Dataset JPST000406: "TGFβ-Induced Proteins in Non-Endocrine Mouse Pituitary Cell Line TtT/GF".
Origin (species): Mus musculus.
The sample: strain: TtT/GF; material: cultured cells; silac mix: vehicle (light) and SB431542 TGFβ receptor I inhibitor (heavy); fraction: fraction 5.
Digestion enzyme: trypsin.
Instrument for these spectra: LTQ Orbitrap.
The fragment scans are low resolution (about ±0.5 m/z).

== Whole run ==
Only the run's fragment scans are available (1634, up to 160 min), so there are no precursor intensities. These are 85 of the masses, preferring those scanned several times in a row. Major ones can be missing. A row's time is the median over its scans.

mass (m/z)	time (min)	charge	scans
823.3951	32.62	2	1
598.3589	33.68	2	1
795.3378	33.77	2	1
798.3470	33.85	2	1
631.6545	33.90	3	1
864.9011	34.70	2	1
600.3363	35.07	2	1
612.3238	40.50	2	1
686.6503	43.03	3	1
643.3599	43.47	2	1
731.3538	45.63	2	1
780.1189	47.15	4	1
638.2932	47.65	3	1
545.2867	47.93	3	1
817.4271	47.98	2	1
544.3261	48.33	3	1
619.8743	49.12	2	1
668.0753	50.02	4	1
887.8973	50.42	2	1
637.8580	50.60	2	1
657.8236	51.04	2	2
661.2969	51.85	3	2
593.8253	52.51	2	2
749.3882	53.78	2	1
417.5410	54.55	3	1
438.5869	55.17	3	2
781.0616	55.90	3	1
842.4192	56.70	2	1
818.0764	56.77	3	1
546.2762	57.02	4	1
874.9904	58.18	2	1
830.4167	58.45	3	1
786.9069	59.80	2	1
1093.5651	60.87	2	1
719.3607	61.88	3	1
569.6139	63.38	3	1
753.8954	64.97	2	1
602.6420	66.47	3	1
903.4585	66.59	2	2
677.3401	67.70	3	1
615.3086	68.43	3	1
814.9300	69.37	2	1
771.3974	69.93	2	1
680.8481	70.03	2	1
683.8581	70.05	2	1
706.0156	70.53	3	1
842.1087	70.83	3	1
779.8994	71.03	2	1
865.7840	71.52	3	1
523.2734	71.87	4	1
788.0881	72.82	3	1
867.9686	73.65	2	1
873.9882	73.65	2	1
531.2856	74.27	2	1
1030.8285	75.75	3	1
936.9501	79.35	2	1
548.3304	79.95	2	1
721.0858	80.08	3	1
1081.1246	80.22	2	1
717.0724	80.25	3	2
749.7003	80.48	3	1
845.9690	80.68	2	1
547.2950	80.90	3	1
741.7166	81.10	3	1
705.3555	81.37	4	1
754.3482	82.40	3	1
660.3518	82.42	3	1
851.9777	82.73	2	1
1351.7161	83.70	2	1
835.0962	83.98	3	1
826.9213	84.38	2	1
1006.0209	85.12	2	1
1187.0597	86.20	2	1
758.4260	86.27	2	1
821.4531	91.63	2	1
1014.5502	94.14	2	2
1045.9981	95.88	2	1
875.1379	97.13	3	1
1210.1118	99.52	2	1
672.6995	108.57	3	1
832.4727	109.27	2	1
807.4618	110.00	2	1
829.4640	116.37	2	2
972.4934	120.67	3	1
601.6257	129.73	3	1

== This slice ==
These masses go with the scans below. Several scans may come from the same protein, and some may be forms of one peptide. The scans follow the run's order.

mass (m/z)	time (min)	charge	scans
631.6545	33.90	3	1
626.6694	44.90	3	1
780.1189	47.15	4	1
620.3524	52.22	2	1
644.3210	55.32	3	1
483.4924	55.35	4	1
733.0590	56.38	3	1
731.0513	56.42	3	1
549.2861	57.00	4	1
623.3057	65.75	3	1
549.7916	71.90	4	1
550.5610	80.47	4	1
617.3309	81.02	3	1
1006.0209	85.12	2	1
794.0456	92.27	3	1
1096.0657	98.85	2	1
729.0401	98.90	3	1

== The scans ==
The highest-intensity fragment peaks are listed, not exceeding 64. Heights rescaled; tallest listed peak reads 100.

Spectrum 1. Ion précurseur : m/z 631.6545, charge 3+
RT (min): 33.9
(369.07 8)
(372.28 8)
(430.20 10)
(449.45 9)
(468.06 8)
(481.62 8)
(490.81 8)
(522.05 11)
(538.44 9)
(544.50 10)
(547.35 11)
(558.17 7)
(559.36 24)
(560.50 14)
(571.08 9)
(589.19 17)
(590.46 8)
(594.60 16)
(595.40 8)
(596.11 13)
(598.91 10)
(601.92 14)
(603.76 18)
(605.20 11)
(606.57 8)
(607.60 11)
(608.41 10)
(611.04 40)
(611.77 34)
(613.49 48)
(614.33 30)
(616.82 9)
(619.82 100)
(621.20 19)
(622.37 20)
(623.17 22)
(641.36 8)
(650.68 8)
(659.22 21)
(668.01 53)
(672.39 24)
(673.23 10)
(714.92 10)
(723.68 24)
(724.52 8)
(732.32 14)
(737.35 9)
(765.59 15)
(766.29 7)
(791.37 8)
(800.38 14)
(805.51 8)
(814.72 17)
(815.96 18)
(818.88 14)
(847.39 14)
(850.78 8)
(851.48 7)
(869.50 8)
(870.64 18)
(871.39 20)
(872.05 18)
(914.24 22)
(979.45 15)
Interpretation: LQHQTELENQLEYNK(+6.02) (99%)
Protein: Serine/threonine-protein kinase TAO3 (Taok3, Q8BYC6)
Peaks accounted for:
- 430.20: y3
- 559.36: y4
- 672.39: y5
- 800.38: y6
- 737.35: b6
- 979.45: b8
- 547.35: b9(2+)
- 611.04: b10(2+)
- 668.01: b11(2+)
- 732.32: b12(2+)
- 673.23: y5 13C

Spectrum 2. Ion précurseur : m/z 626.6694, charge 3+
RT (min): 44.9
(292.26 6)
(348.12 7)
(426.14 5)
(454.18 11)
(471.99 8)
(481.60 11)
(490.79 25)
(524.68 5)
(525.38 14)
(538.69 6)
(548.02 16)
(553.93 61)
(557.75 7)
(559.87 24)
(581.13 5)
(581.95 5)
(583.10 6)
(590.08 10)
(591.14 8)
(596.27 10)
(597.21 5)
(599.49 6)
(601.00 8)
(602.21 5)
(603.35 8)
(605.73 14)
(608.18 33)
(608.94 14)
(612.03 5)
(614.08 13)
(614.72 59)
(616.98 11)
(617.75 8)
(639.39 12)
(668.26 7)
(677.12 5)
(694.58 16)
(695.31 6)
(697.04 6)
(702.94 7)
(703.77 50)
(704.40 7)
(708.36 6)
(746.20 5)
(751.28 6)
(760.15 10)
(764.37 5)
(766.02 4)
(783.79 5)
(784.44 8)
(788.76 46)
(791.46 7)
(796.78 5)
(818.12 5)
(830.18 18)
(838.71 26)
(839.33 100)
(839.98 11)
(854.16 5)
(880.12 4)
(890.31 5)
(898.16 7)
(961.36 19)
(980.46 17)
Interpretation: SLTGIEYK(+6.02)PVSATGAEDK(+6.02) (99%)
Protein: Bifunctional glutamate/proline--tRNA ligase (Eprs1, Q8CGC7)
Peaks accounted for:
- 525.38: y5
- 784.44: y8
- 980.46: y10
- 490.79: y10(2+)
- 639.39: y12(2+)
- 703.77: y13(2+)
- 788.76: y15(2+)
- 839.33: y16(2+)
- 764.37: b7
- 548.02: b10(2+)
- 454.18: b5-18

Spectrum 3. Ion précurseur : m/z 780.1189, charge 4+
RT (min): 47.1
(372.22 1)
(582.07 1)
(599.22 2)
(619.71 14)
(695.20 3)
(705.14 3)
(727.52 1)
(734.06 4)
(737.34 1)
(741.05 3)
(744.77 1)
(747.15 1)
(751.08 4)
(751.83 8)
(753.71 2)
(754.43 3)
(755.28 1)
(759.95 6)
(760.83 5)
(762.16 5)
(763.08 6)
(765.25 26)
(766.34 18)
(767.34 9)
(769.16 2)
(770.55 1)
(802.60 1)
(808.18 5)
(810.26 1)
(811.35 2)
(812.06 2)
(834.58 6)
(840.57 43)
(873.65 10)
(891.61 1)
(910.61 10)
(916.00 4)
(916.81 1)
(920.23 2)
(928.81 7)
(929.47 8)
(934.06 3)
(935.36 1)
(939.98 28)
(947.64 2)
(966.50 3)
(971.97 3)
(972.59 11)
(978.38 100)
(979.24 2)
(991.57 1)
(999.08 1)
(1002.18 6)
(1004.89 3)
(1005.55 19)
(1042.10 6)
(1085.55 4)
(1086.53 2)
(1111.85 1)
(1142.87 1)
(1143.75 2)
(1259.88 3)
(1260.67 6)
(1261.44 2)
Interpretation: NADAQVPHDSPEPAAHPNLC(+57.02)GIDHEALNK (99%)
Protein: Putative ribosome-binding factor A, mitochondrial (Rbfa, Q6P3B9)
Peaks accounted for:
- 741.05: y13(2+)
- 928.81: y17(2+)
- 619.71: y17(3+)
- 1042.10: y19(2+)
- 695.20: y19(3+)
- 1085.55: y20(2+)
- 840.57: y23(3+)
- 873.65: y24(3+)
- 939.98: y26(3+)
- 978.38: y27(3+)
- 599.22: b6
- 751.08: b15(2+)

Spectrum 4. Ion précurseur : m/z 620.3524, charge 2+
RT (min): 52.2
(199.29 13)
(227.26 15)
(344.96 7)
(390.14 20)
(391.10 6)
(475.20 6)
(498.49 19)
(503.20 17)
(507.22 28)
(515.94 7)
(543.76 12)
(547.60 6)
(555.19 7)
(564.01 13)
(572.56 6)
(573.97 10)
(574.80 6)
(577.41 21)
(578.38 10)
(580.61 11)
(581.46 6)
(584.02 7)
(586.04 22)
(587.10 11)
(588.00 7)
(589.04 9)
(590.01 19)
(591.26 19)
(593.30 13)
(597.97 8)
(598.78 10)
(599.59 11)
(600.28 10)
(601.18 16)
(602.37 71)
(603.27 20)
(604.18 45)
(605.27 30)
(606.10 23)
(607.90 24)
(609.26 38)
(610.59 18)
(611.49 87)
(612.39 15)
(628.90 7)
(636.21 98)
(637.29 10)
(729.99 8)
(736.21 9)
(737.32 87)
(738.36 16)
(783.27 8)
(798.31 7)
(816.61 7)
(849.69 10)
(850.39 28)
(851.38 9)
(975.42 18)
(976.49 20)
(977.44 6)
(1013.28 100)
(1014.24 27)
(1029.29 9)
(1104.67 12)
Interpretation: ILYLTPEQEK(+6.02) (99%)
Protein: Eukaryotic peptide chain release factor subunit 1 (Etf1, Q8BWY3)
Peaks accounted for:
- 636.21: y5
- 737.32: y6
- 850.39: y7
- 1013.28: y8
- 507.22: y8(2+)
- 390.14: b3
- 503.20: b4
- 604.18: b5
- 475.20: a4
- 611.49: prec-18(2+)
- 391.10: b3 13C
- 637.29: y5 13C
- 738.36: y6 13C
- 851.38: y7 13C
- 1014.24: y8 13C

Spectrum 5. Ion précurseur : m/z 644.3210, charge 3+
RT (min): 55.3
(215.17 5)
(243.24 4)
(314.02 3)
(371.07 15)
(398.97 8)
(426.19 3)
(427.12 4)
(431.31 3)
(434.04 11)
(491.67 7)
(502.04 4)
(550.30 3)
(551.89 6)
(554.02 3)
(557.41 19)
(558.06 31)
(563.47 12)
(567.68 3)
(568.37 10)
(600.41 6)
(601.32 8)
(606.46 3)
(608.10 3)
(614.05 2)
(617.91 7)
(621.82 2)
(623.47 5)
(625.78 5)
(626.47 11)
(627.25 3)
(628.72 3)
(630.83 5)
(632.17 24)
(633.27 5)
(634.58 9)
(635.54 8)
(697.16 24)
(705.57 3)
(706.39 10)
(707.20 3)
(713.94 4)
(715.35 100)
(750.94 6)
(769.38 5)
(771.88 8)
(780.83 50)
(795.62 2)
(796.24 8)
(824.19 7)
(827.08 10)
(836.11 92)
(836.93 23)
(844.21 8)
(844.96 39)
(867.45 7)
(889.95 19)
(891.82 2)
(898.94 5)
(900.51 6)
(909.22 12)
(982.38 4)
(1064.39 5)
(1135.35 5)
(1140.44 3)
Interpretation: LEQMPSK(+6.02)EDAVEHFMK(+6.02) (99%)
Protein: Poly [ADP-ribose] polymerase (Parp1, Q921K2)
Peaks accounted for:
- 431.31: y3
- 697.16: y5
- 796.24: y6
- 867.45: y7
- 434.04: y7(2+)
- 982.38: y8
- 491.67: y8(2+)
- 623.47: y10(2+)
- 715.35: y12(2+)
- 780.83: y13(2+)
- 844.96: y14(2+)
- 563.47: y14(3+)
- 909.22: y15(2+)
- 371.07: b3
- 502.04: b4
- 1064.39: b9
- 1135.35: b10
- 617.91: b11(2+)
- 750.94: b13(2+)
- 889.95: b15(2+)
- 706.39: y12-18(2+)
- 568.37: b10(2+) or y4

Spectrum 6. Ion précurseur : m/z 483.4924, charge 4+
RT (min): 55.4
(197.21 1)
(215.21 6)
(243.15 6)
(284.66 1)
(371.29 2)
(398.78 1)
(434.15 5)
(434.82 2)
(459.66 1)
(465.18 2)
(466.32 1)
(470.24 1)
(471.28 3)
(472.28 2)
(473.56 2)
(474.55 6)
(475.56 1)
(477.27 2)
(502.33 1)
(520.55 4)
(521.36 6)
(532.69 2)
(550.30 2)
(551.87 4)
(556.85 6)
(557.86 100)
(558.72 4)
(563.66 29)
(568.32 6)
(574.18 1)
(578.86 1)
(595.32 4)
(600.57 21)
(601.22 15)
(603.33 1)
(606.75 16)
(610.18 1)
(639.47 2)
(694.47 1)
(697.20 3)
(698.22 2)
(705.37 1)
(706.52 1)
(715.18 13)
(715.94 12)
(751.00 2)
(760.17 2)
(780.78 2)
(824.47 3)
The same neutral mass as scan 5, at another charge and at about the same time. The peaks in common include that scan's b13(2+), y5, y7(2+), y12(2+) and y14(3+).
Interpretation: LEQMPSK(+6.02)EDAVEHFMK(+6.02) (99%)
Protein: Poly [ADP-ribose] polymerase (Parp1, Q921K2)
Peaks accounted for:
- 697.20: y5
- 434.15: y7(2+)
- 715.18: y12(2+)
- 563.66: y14(3+)
- 606.75: y15(3+)
- 243.15: b2
- 751.00: b13(2+)
- 824.47: b14(2+)
- 557.86: y14-18(3+)
- 215.21: a2
- 698.22: y5 13C

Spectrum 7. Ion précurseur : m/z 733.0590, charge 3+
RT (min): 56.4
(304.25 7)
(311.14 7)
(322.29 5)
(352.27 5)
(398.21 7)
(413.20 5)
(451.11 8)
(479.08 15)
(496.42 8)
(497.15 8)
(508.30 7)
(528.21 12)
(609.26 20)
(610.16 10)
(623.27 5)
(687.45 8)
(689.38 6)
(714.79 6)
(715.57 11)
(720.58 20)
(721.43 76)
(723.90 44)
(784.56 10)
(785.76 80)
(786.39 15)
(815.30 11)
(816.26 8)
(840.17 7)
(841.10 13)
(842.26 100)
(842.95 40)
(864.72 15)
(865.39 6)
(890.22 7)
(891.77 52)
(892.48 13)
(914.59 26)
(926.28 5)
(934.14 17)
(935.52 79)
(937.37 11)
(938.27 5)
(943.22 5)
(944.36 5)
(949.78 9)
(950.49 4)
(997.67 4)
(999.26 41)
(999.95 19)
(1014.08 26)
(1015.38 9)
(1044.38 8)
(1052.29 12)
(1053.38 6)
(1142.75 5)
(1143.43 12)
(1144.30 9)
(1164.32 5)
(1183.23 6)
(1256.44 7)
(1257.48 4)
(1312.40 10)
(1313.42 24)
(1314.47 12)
Interpretation: QAGASVLPVETEAQEHVVAQK(+6.02) (99%)
Protein: Band 4.1-like protein 2 (Epb41l2, O70318)
Peaks accounted for:
- 352.27: y3
- 451.11: y4
- 687.45: y6
- 944.36: y8
- 1015.38: y9
- 508.30: y9(2+)
- 623.27: y11(2+)
- 785.76: y14(2+)
- 842.26: y15(2+)
- 891.77: y16(2+)
- 935.52: y17(2+)
- 999.26: y19(2+)
- 997.67: y9-18
- 311.14: b4-17
- 398.21: b5-17
- 497.15: b6-17
- 609.26: b7-18
- 914.59: b18-18(2+)
- 1014.08: b20-18(2+)
- 610.16: b7-18 13C

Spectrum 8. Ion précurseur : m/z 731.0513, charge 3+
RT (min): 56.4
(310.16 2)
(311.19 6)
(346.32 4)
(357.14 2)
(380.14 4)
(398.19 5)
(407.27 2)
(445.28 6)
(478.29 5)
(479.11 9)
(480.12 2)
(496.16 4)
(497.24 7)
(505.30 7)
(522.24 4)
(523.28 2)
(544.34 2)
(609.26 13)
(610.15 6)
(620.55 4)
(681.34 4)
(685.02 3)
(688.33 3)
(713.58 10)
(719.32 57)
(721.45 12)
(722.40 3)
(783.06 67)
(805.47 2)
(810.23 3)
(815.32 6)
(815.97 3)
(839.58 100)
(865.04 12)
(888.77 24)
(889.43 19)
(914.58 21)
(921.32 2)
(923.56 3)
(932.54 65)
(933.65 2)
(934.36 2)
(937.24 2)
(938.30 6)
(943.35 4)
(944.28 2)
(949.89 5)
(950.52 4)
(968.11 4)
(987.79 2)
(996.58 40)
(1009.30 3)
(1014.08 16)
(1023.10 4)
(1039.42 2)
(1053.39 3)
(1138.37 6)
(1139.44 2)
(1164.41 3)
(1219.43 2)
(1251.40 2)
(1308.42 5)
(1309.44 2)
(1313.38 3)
Relative to scan 7, this peptide measures about 6.02 Da lighter. Shifted by that mass, divided by the ion's charge: that scan's y4 to 445.28, y6 to 681.34, y8 to 938.30, y9 to 1009.30, y9(2+) to 505.30.
Interpretation: QAGASVLPVETEAQEHVVAQK (99%)
Protein: Band 4.1-like protein 2 (Epb41l2, O70318)
Peaks accounted for:
- 445.28: y4
- 544.34: y5
- 681.34: y6
- 810.23: y7
- 938.30: y8
- 1009.30: y9
- 505.30: y9(2+)
- 1138.37: y10
- 783.06: y14(2+)
- 839.58: y15(2+)
- 888.77: y16(2+)
- 932.54: y17(2+)
- 968.11: y18(2+)
- 996.58: y19(2+)
- 1053.39: b11
- 609.26: b7-18
- 934.36: b10-18
- 1164.41: b12-18
- 865.04: b17-18(2+)
- 914.58: b18-18(2+)
- 1014.08: b20-18(2+)
- 1139.44: y10 13C

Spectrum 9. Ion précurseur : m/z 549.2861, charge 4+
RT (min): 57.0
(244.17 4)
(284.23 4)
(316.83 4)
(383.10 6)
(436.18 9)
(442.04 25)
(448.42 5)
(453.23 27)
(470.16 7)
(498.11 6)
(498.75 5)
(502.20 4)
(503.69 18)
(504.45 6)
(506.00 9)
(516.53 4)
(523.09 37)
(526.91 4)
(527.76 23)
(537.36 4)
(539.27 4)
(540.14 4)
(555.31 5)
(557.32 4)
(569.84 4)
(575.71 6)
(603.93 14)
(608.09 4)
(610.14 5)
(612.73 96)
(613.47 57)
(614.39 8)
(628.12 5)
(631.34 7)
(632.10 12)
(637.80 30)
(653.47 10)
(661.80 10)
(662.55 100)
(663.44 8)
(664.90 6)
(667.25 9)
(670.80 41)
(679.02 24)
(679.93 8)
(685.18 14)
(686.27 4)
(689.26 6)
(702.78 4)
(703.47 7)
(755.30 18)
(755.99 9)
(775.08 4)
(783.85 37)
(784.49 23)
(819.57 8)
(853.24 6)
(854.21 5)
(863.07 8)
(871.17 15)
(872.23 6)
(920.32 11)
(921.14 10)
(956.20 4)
Interpretation: SPVADSAGWVDVDK(+6.02)ETLQHK(+6.02) (99%)
Protein: Sulfide:quinone oxidoreductase, mitochondrial (Sqor, Q9R112)
Peaks accounted for:
- 632.10: y5
- 612.73: y10(2+)
- 662.55: y11(2+)
- 755.30: y12(2+)
- 783.85: y13(2+)
- 523.09: y13(3+)
- 819.57: y14(2+)
- 863.07: y15(2+)
- 920.32: y16(2+)
- 637.80: y17(3+)
- 670.80: y18(3+)
- 470.16: b5
- 628.12: b7
- 685.18: b8
- 871.17: b9
- 610.14: b7-18
- 667.25: b8-18
- 853.24: b9-18
- 442.04: y11(3+) or a5
- 686.27: b8 13C
- 872.23: b9 13C

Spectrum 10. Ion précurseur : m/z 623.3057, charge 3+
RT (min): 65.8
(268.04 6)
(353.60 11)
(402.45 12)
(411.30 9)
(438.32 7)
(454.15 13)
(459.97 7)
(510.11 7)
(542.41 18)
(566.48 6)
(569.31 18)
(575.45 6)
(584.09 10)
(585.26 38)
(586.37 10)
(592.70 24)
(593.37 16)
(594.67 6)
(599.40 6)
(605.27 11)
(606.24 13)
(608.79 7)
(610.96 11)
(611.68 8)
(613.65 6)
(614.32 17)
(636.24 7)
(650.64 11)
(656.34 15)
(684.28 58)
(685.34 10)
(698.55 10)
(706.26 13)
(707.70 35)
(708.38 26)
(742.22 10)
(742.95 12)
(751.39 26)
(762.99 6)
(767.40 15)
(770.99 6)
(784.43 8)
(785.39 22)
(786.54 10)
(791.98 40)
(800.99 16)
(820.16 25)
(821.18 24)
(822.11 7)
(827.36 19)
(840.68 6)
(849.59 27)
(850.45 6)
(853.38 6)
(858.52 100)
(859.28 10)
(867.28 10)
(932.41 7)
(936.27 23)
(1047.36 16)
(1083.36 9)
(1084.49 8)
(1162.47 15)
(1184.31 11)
Interpretation: R(+6.02)GFAFVTFDDHDSVDK(+6.02) (99%)
Protein: Heterogeneous nuclear ribonucleoprotein A1 (Hnrnpa1, P49312)
Peaks accounted for:
- 268.04: y2
- 454.15: y4
- 706.26: y6
- 353.60: y6(2+)
- 411.30: y7(2+)
- 936.27: y8
- 1083.36: y9
- 542.41: y9(2+)
- 1184.31: y10
- 592.70: y10(2+)
- 853.38: y15(2+)
- 438.32: b4
- 585.26: b5
- 684.28: b6
- 785.39: b7
- 932.41: b8
- 1047.36: b9
- 1162.47: b10
- 707.70: b12(2+)
- 800.99: b14(2+)
- 858.52: b15(2+)
- 767.40: b7-18
- 791.98: b14-18(2+)
- 656.34: a6
- 569.31: y5 or y15(3+)
- 742.22: b13-18(2+) or y13-18(2+)
- 751.39: y13(2+) or b13(2+)
- 586.37: b5 13C
- 685.34: b6 13C
- 786.54: b7 13C

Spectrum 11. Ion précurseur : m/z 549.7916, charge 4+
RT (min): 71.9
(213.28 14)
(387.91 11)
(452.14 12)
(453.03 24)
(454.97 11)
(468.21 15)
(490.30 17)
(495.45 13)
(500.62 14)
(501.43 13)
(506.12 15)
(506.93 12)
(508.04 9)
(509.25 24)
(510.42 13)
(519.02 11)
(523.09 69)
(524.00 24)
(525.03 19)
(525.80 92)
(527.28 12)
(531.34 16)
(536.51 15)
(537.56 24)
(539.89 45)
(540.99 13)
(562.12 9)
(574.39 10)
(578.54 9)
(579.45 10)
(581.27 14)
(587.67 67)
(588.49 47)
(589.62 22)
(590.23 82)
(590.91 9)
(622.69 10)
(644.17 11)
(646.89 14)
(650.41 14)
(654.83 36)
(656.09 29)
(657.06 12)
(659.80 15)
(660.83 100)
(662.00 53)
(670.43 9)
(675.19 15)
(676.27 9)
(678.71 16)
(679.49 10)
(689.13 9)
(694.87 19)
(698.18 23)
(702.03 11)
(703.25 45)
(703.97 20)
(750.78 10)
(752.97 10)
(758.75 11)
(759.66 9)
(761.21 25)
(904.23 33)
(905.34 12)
Interpretation: IVFDSIDNLEAAPHDIGHVK(+6.02) (99%)
Protein: N-acetyl-D-glucosamine kinase (Nagk, Q9QZ08)
Peaks accounted for:
- 525.80: y10(2+)
- 590.23: y11(2+)
- 646.89: y12(2+)
- 703.97: y13(2+)
- 213.28: b2
- 904.23: b17(2+) or b8

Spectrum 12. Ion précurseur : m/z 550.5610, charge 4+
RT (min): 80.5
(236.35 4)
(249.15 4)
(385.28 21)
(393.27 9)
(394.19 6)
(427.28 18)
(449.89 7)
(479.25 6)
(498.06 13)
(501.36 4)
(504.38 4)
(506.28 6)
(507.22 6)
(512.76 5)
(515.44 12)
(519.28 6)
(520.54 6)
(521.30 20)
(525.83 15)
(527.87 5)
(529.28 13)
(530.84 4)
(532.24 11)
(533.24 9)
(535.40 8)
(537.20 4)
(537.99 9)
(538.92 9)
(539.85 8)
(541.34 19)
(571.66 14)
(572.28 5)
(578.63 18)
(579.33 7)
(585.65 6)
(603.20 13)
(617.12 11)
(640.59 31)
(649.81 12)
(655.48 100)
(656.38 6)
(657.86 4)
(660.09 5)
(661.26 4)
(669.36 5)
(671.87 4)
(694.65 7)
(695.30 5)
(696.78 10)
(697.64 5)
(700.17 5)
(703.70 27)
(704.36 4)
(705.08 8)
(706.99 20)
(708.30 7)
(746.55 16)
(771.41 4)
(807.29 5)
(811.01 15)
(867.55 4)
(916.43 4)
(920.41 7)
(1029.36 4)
Interpretation: TK(+6.02)DDLEVIHLIEEHQLVR(+6.02) (99%)
Protein: RNA-binding protein Ro60 (RO60, O08848)
Peaks accounted for:
- 393.27: y3
- 521.30: y4
- 916.43: y7
- 515.44: y8(2+)
- 571.66: y9(2+)
- 640.59: y10(2+)
- 427.28: y10(3+)
- 696.78: y11(2+)
- 746.55: y12(2+)
- 498.06: y12(3+)
- 811.01: y13(2+)
- 541.34: y13(3+)
- 867.55: y14(2+)
- 617.12: y15(3+)
- 655.48: y16(3+)
- 236.35: b2
- 579.33: b5
- 708.30: b6
- 807.29: b7
- 920.41: b8
- 529.28: b9(2+)
- 706.99: b12(2+)
- 771.41: b13(2+)
- 603.20: b15(3+)

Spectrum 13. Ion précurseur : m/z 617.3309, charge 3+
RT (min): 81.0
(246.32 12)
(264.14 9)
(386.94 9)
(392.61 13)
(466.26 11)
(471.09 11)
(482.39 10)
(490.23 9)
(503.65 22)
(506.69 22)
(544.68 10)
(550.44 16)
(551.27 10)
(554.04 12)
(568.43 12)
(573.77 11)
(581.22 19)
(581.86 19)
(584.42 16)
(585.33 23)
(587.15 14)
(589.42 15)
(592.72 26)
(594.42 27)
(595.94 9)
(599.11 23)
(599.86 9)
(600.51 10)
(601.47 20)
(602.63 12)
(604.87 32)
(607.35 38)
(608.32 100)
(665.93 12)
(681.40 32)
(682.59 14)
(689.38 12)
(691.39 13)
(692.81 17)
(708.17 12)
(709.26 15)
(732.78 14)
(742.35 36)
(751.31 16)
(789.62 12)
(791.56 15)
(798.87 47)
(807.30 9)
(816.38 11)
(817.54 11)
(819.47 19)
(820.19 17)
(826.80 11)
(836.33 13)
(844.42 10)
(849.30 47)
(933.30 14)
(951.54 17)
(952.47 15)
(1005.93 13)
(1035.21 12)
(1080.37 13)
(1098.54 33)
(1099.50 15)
Interpretation: K(+6.02)EENLAEWYSQVITK(+6.02) (99%)
Protein: Bifunctional glutamate/proline--tRNA ligase (Eprs1, Q8CGC7)
Peaks accounted for:
- 466.26: y4
- 594.42: y5
- 681.40: y6
- 844.42: y7
- 264.14: b2
- 691.39: b6
- 503.65: b8(2+)
- 585.33: b9(2+)
- 692.81: b11(2+)
- 742.35: b12(2+)
- 798.87: b13(2+)
- 849.30: b14(2+)
- 490.23: b4-17
- 682.59: y6 13C

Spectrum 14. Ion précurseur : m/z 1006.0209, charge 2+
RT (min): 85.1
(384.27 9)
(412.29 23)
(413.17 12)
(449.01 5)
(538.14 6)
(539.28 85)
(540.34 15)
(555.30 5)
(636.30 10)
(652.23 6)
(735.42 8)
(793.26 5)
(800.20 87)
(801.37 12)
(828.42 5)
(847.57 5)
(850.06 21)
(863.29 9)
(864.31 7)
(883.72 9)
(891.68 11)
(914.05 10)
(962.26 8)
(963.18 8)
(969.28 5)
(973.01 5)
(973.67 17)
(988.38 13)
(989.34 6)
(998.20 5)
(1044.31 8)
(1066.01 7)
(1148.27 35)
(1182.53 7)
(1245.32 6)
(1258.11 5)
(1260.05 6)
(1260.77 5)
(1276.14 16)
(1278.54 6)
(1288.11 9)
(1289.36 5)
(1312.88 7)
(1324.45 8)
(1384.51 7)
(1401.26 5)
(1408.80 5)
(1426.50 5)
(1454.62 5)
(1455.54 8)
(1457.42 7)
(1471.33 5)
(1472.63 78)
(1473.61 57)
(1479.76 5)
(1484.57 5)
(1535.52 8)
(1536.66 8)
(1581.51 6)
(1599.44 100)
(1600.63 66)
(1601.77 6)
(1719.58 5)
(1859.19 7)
Interpretation: AIGAVPLIQGEYM(+15.99)IPC(+57.02)EK(+6.02) (99%)
Protein: Cathepsin D (Ctsd, P18242)
Peaks accounted for:
- 539.28: y4
- 652.23: y5
- 962.26: y7
- 1148.27: y9
- 1276.14: y10
- 1599.44: y13
- 800.20: y13(2+)
- 850.06: y14(2+)
- 914.05: y16(2+)
- 412.29: b5
- 735.42: b8
- 863.29: b9
- 1472.63: b14
- 1484.57: y12-18
- 1581.51: y13-18
- 1454.62: b14-18
- 1455.54: b14-17
- 384.27: a5
- 540.34: y4 13C
- 1473.61: b14 13C
- 1600.63: y13 13C

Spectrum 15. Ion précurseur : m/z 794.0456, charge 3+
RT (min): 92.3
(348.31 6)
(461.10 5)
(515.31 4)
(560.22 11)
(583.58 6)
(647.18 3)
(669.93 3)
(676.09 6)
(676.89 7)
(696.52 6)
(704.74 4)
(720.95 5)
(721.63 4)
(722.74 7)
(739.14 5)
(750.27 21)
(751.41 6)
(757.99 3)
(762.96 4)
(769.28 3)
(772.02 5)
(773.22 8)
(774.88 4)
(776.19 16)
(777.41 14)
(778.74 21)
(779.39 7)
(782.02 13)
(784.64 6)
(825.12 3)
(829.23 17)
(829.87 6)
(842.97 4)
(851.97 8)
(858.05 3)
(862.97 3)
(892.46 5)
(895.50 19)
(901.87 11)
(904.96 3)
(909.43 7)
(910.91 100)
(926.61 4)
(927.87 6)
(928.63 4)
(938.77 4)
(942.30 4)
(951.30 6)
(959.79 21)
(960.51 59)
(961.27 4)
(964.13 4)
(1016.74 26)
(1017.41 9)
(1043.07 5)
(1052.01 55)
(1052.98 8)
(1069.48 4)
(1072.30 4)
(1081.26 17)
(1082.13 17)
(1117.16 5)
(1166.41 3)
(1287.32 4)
Interpretation: FAELVYTGFWHSPEC(+57.02)EFVR(+6.02) (99%)
Protein: Argininosuccinate synthase (Ass1, P16460)
Peaks accounted for:
- 942.30: y7
- 1166.41: y9
- 750.27: y11(2+)
- 778.74: y12(2+)
- 829.23: y13(2+)
- 910.91: y14(2+)
- 960.51: y15(2+)
- 1016.74: y16(2+)
- 1081.26: y17(2+)
- 1117.16: y18(2+)
- 348.31: b3
- 461.10: b4
- 560.22: b5
- 901.87: y14-18(2+)

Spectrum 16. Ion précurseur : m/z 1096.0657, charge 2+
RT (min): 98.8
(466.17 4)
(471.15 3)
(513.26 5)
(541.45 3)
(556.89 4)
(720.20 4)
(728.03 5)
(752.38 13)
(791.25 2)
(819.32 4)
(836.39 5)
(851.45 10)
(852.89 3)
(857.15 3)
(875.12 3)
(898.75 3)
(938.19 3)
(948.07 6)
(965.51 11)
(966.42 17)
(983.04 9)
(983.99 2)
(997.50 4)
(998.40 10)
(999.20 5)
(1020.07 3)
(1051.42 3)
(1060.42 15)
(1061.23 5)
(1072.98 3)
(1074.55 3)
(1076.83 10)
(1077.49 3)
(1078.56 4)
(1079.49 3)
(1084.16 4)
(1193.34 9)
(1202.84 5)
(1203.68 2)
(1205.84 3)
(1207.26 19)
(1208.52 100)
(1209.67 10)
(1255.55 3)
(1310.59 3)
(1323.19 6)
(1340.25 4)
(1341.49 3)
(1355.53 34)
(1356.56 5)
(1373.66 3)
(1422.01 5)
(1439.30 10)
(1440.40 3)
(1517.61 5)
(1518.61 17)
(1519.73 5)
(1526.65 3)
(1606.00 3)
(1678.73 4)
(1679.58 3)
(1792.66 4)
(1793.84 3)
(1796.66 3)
Interpretation: LGVENC(+57.02)YFPIFVSQAALEK(+6.02) (99%)
Protein: Bifunctional glutamate/proline--tRNA ligase (Eprs1, Q8CGC7)
Peaks accounted for:
- 466.17: y4
- 752.38: y7
- 851.45: y8
- 998.40: y9
- 1208.52: y11
- 1355.53: y12
- 1518.61: y13
- 1678.73: y14
- 1792.66: y15
- 513.26: b5
- 983.04: b8
- 1193.34: b10
- 1439.30: b12
- 1526.65: b13
- 1796.66: b16
- 819.32: b7-17
- 966.42: b8-17
- 983.99: b8 13C
- 999.20: y9 13C
- 1209.67: y11 13C
- 1356.56: y12 13C
- 1440.40: b12 13C
- 1519.73: y13 13C
- 1679.58: y14 13C
- 1793.84: y15 13C

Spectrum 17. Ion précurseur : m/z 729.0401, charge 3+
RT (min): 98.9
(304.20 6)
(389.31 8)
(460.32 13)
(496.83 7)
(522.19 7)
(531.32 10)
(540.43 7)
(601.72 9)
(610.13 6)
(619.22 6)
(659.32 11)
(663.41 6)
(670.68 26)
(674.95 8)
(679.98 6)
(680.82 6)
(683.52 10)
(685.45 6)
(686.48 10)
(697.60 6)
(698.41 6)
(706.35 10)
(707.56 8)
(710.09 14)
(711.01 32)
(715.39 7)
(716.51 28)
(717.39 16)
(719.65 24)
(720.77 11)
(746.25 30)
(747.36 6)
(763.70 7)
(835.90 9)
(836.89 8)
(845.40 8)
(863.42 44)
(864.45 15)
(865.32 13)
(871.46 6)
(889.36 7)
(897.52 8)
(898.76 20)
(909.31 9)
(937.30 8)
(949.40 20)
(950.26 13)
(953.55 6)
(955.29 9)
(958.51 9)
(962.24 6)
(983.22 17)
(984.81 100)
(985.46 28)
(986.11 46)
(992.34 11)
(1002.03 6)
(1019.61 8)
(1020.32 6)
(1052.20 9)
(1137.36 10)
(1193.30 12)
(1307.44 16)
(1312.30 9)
Against scan 16, this peptide measures about 6.02 Da lighter. Recurring here: that scan's b8 and b10. Shifted by that mass: that scan's y4 to 460.32, y7 to 746.25, y8 to 845.40, y9 to 992.34.
Interpretation: LGVENC(+57.02)YFPIFVSQAALEK (99%)
Protein: Bifunctional glutamate/proline--tRNA ligase (Eprs1, Q8CGC7)
Peaks accounted for:
- 389.31: y3
- 460.32: y4
- 531.32: y5
- 659.32: y6
- 746.25: y7
- 845.40: y8
- 992.34: y9
- 496.83: y9(2+)
- 601.72: y11(2+)
- 958.51: y16(2+)
- 983.22: b8
- 1193.30: b10
- 670.68: b11(2+)
- 763.70: b13(2+)
- 863.42: b15(2+)
- 898.76: b16(2+)
- 949.40: y16-18(2+)
- 711.01: b12-18(2+)
- 955.29: b17(2+) or a8
- 747.36: y7 13C

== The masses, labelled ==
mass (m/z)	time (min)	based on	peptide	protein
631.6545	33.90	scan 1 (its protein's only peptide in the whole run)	LQHQTELENQLEYNK(+6.02)	Taok3 (rests on one peptide)
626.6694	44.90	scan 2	SLTGIEYK(+6.02)PVSATGAEDK(+6.02)	Eprs1
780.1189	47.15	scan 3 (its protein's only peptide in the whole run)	NADAQVPHDSPEPAAHPNLC(+57.02)GIDHEALNK	Rbfa (rests on one peptide)
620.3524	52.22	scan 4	ILYLTPEQEK(+6.02)	Etf1
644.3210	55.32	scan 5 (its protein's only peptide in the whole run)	LEQMPSK(+6.02)EDAVEHFMK(+6.02)	Parp1 (rests on one peptide)
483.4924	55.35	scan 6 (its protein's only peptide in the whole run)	LEQMPSK(+6.02)EDAVEHFMK(+6.02)	Parp1 (rests on one peptide)
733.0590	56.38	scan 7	QAGASVLPVETEAQEHVVAQK(+6.02)	Epb41l2
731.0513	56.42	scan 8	QAGASVLPVETEAQEHVVAQK	Epb41l2
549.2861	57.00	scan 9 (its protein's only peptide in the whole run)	SPVADSAGWVDVDK(+6.02)ETLQHK(+6.02)	Sqor (rests on one peptide)
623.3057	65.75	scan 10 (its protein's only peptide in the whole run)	R(+6.02)GFAFVTFDDHDSVDK(+6.02)	Hnrnpa1 (rests on one peptide)
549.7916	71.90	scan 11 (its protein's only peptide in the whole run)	IVFDSIDNLEAAPHDIGHVK(+6.02)	Nagk (rests on one peptide)
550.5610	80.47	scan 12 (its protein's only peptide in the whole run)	TK(+6.02)DDLEVIHLIEEHQLVR(+6.02)	RO60 (rests on one peptide)
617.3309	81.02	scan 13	K(+6.02)EENLAEWYSQVITK(+6.02)	Eprs1
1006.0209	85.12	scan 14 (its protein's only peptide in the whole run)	AIGAVPLIQGEYM(+15.99)IPC(+57.02)EK(+6.02)	Ctsd (rests on one peptide)
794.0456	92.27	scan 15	FAELVYTGFWHSPEC(+57.02)EFVR(+6.02)	Ass1
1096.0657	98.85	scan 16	LGVENC(+57.02)YFPIFVSQAALEK(+6.02)	Eprs1
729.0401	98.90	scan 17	LGVENC(+57.02)YFPIFVSQAALEK	Eprs1

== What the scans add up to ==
- Scans 2, 13, 16 and 17: 3 peptides of Bifunctional glutamate/proline--tRNA ligase (Eprs1, Q8CGC7). These scans cover residues 944-961, 1020-1034 and 1071-1089 of its 1512 residues.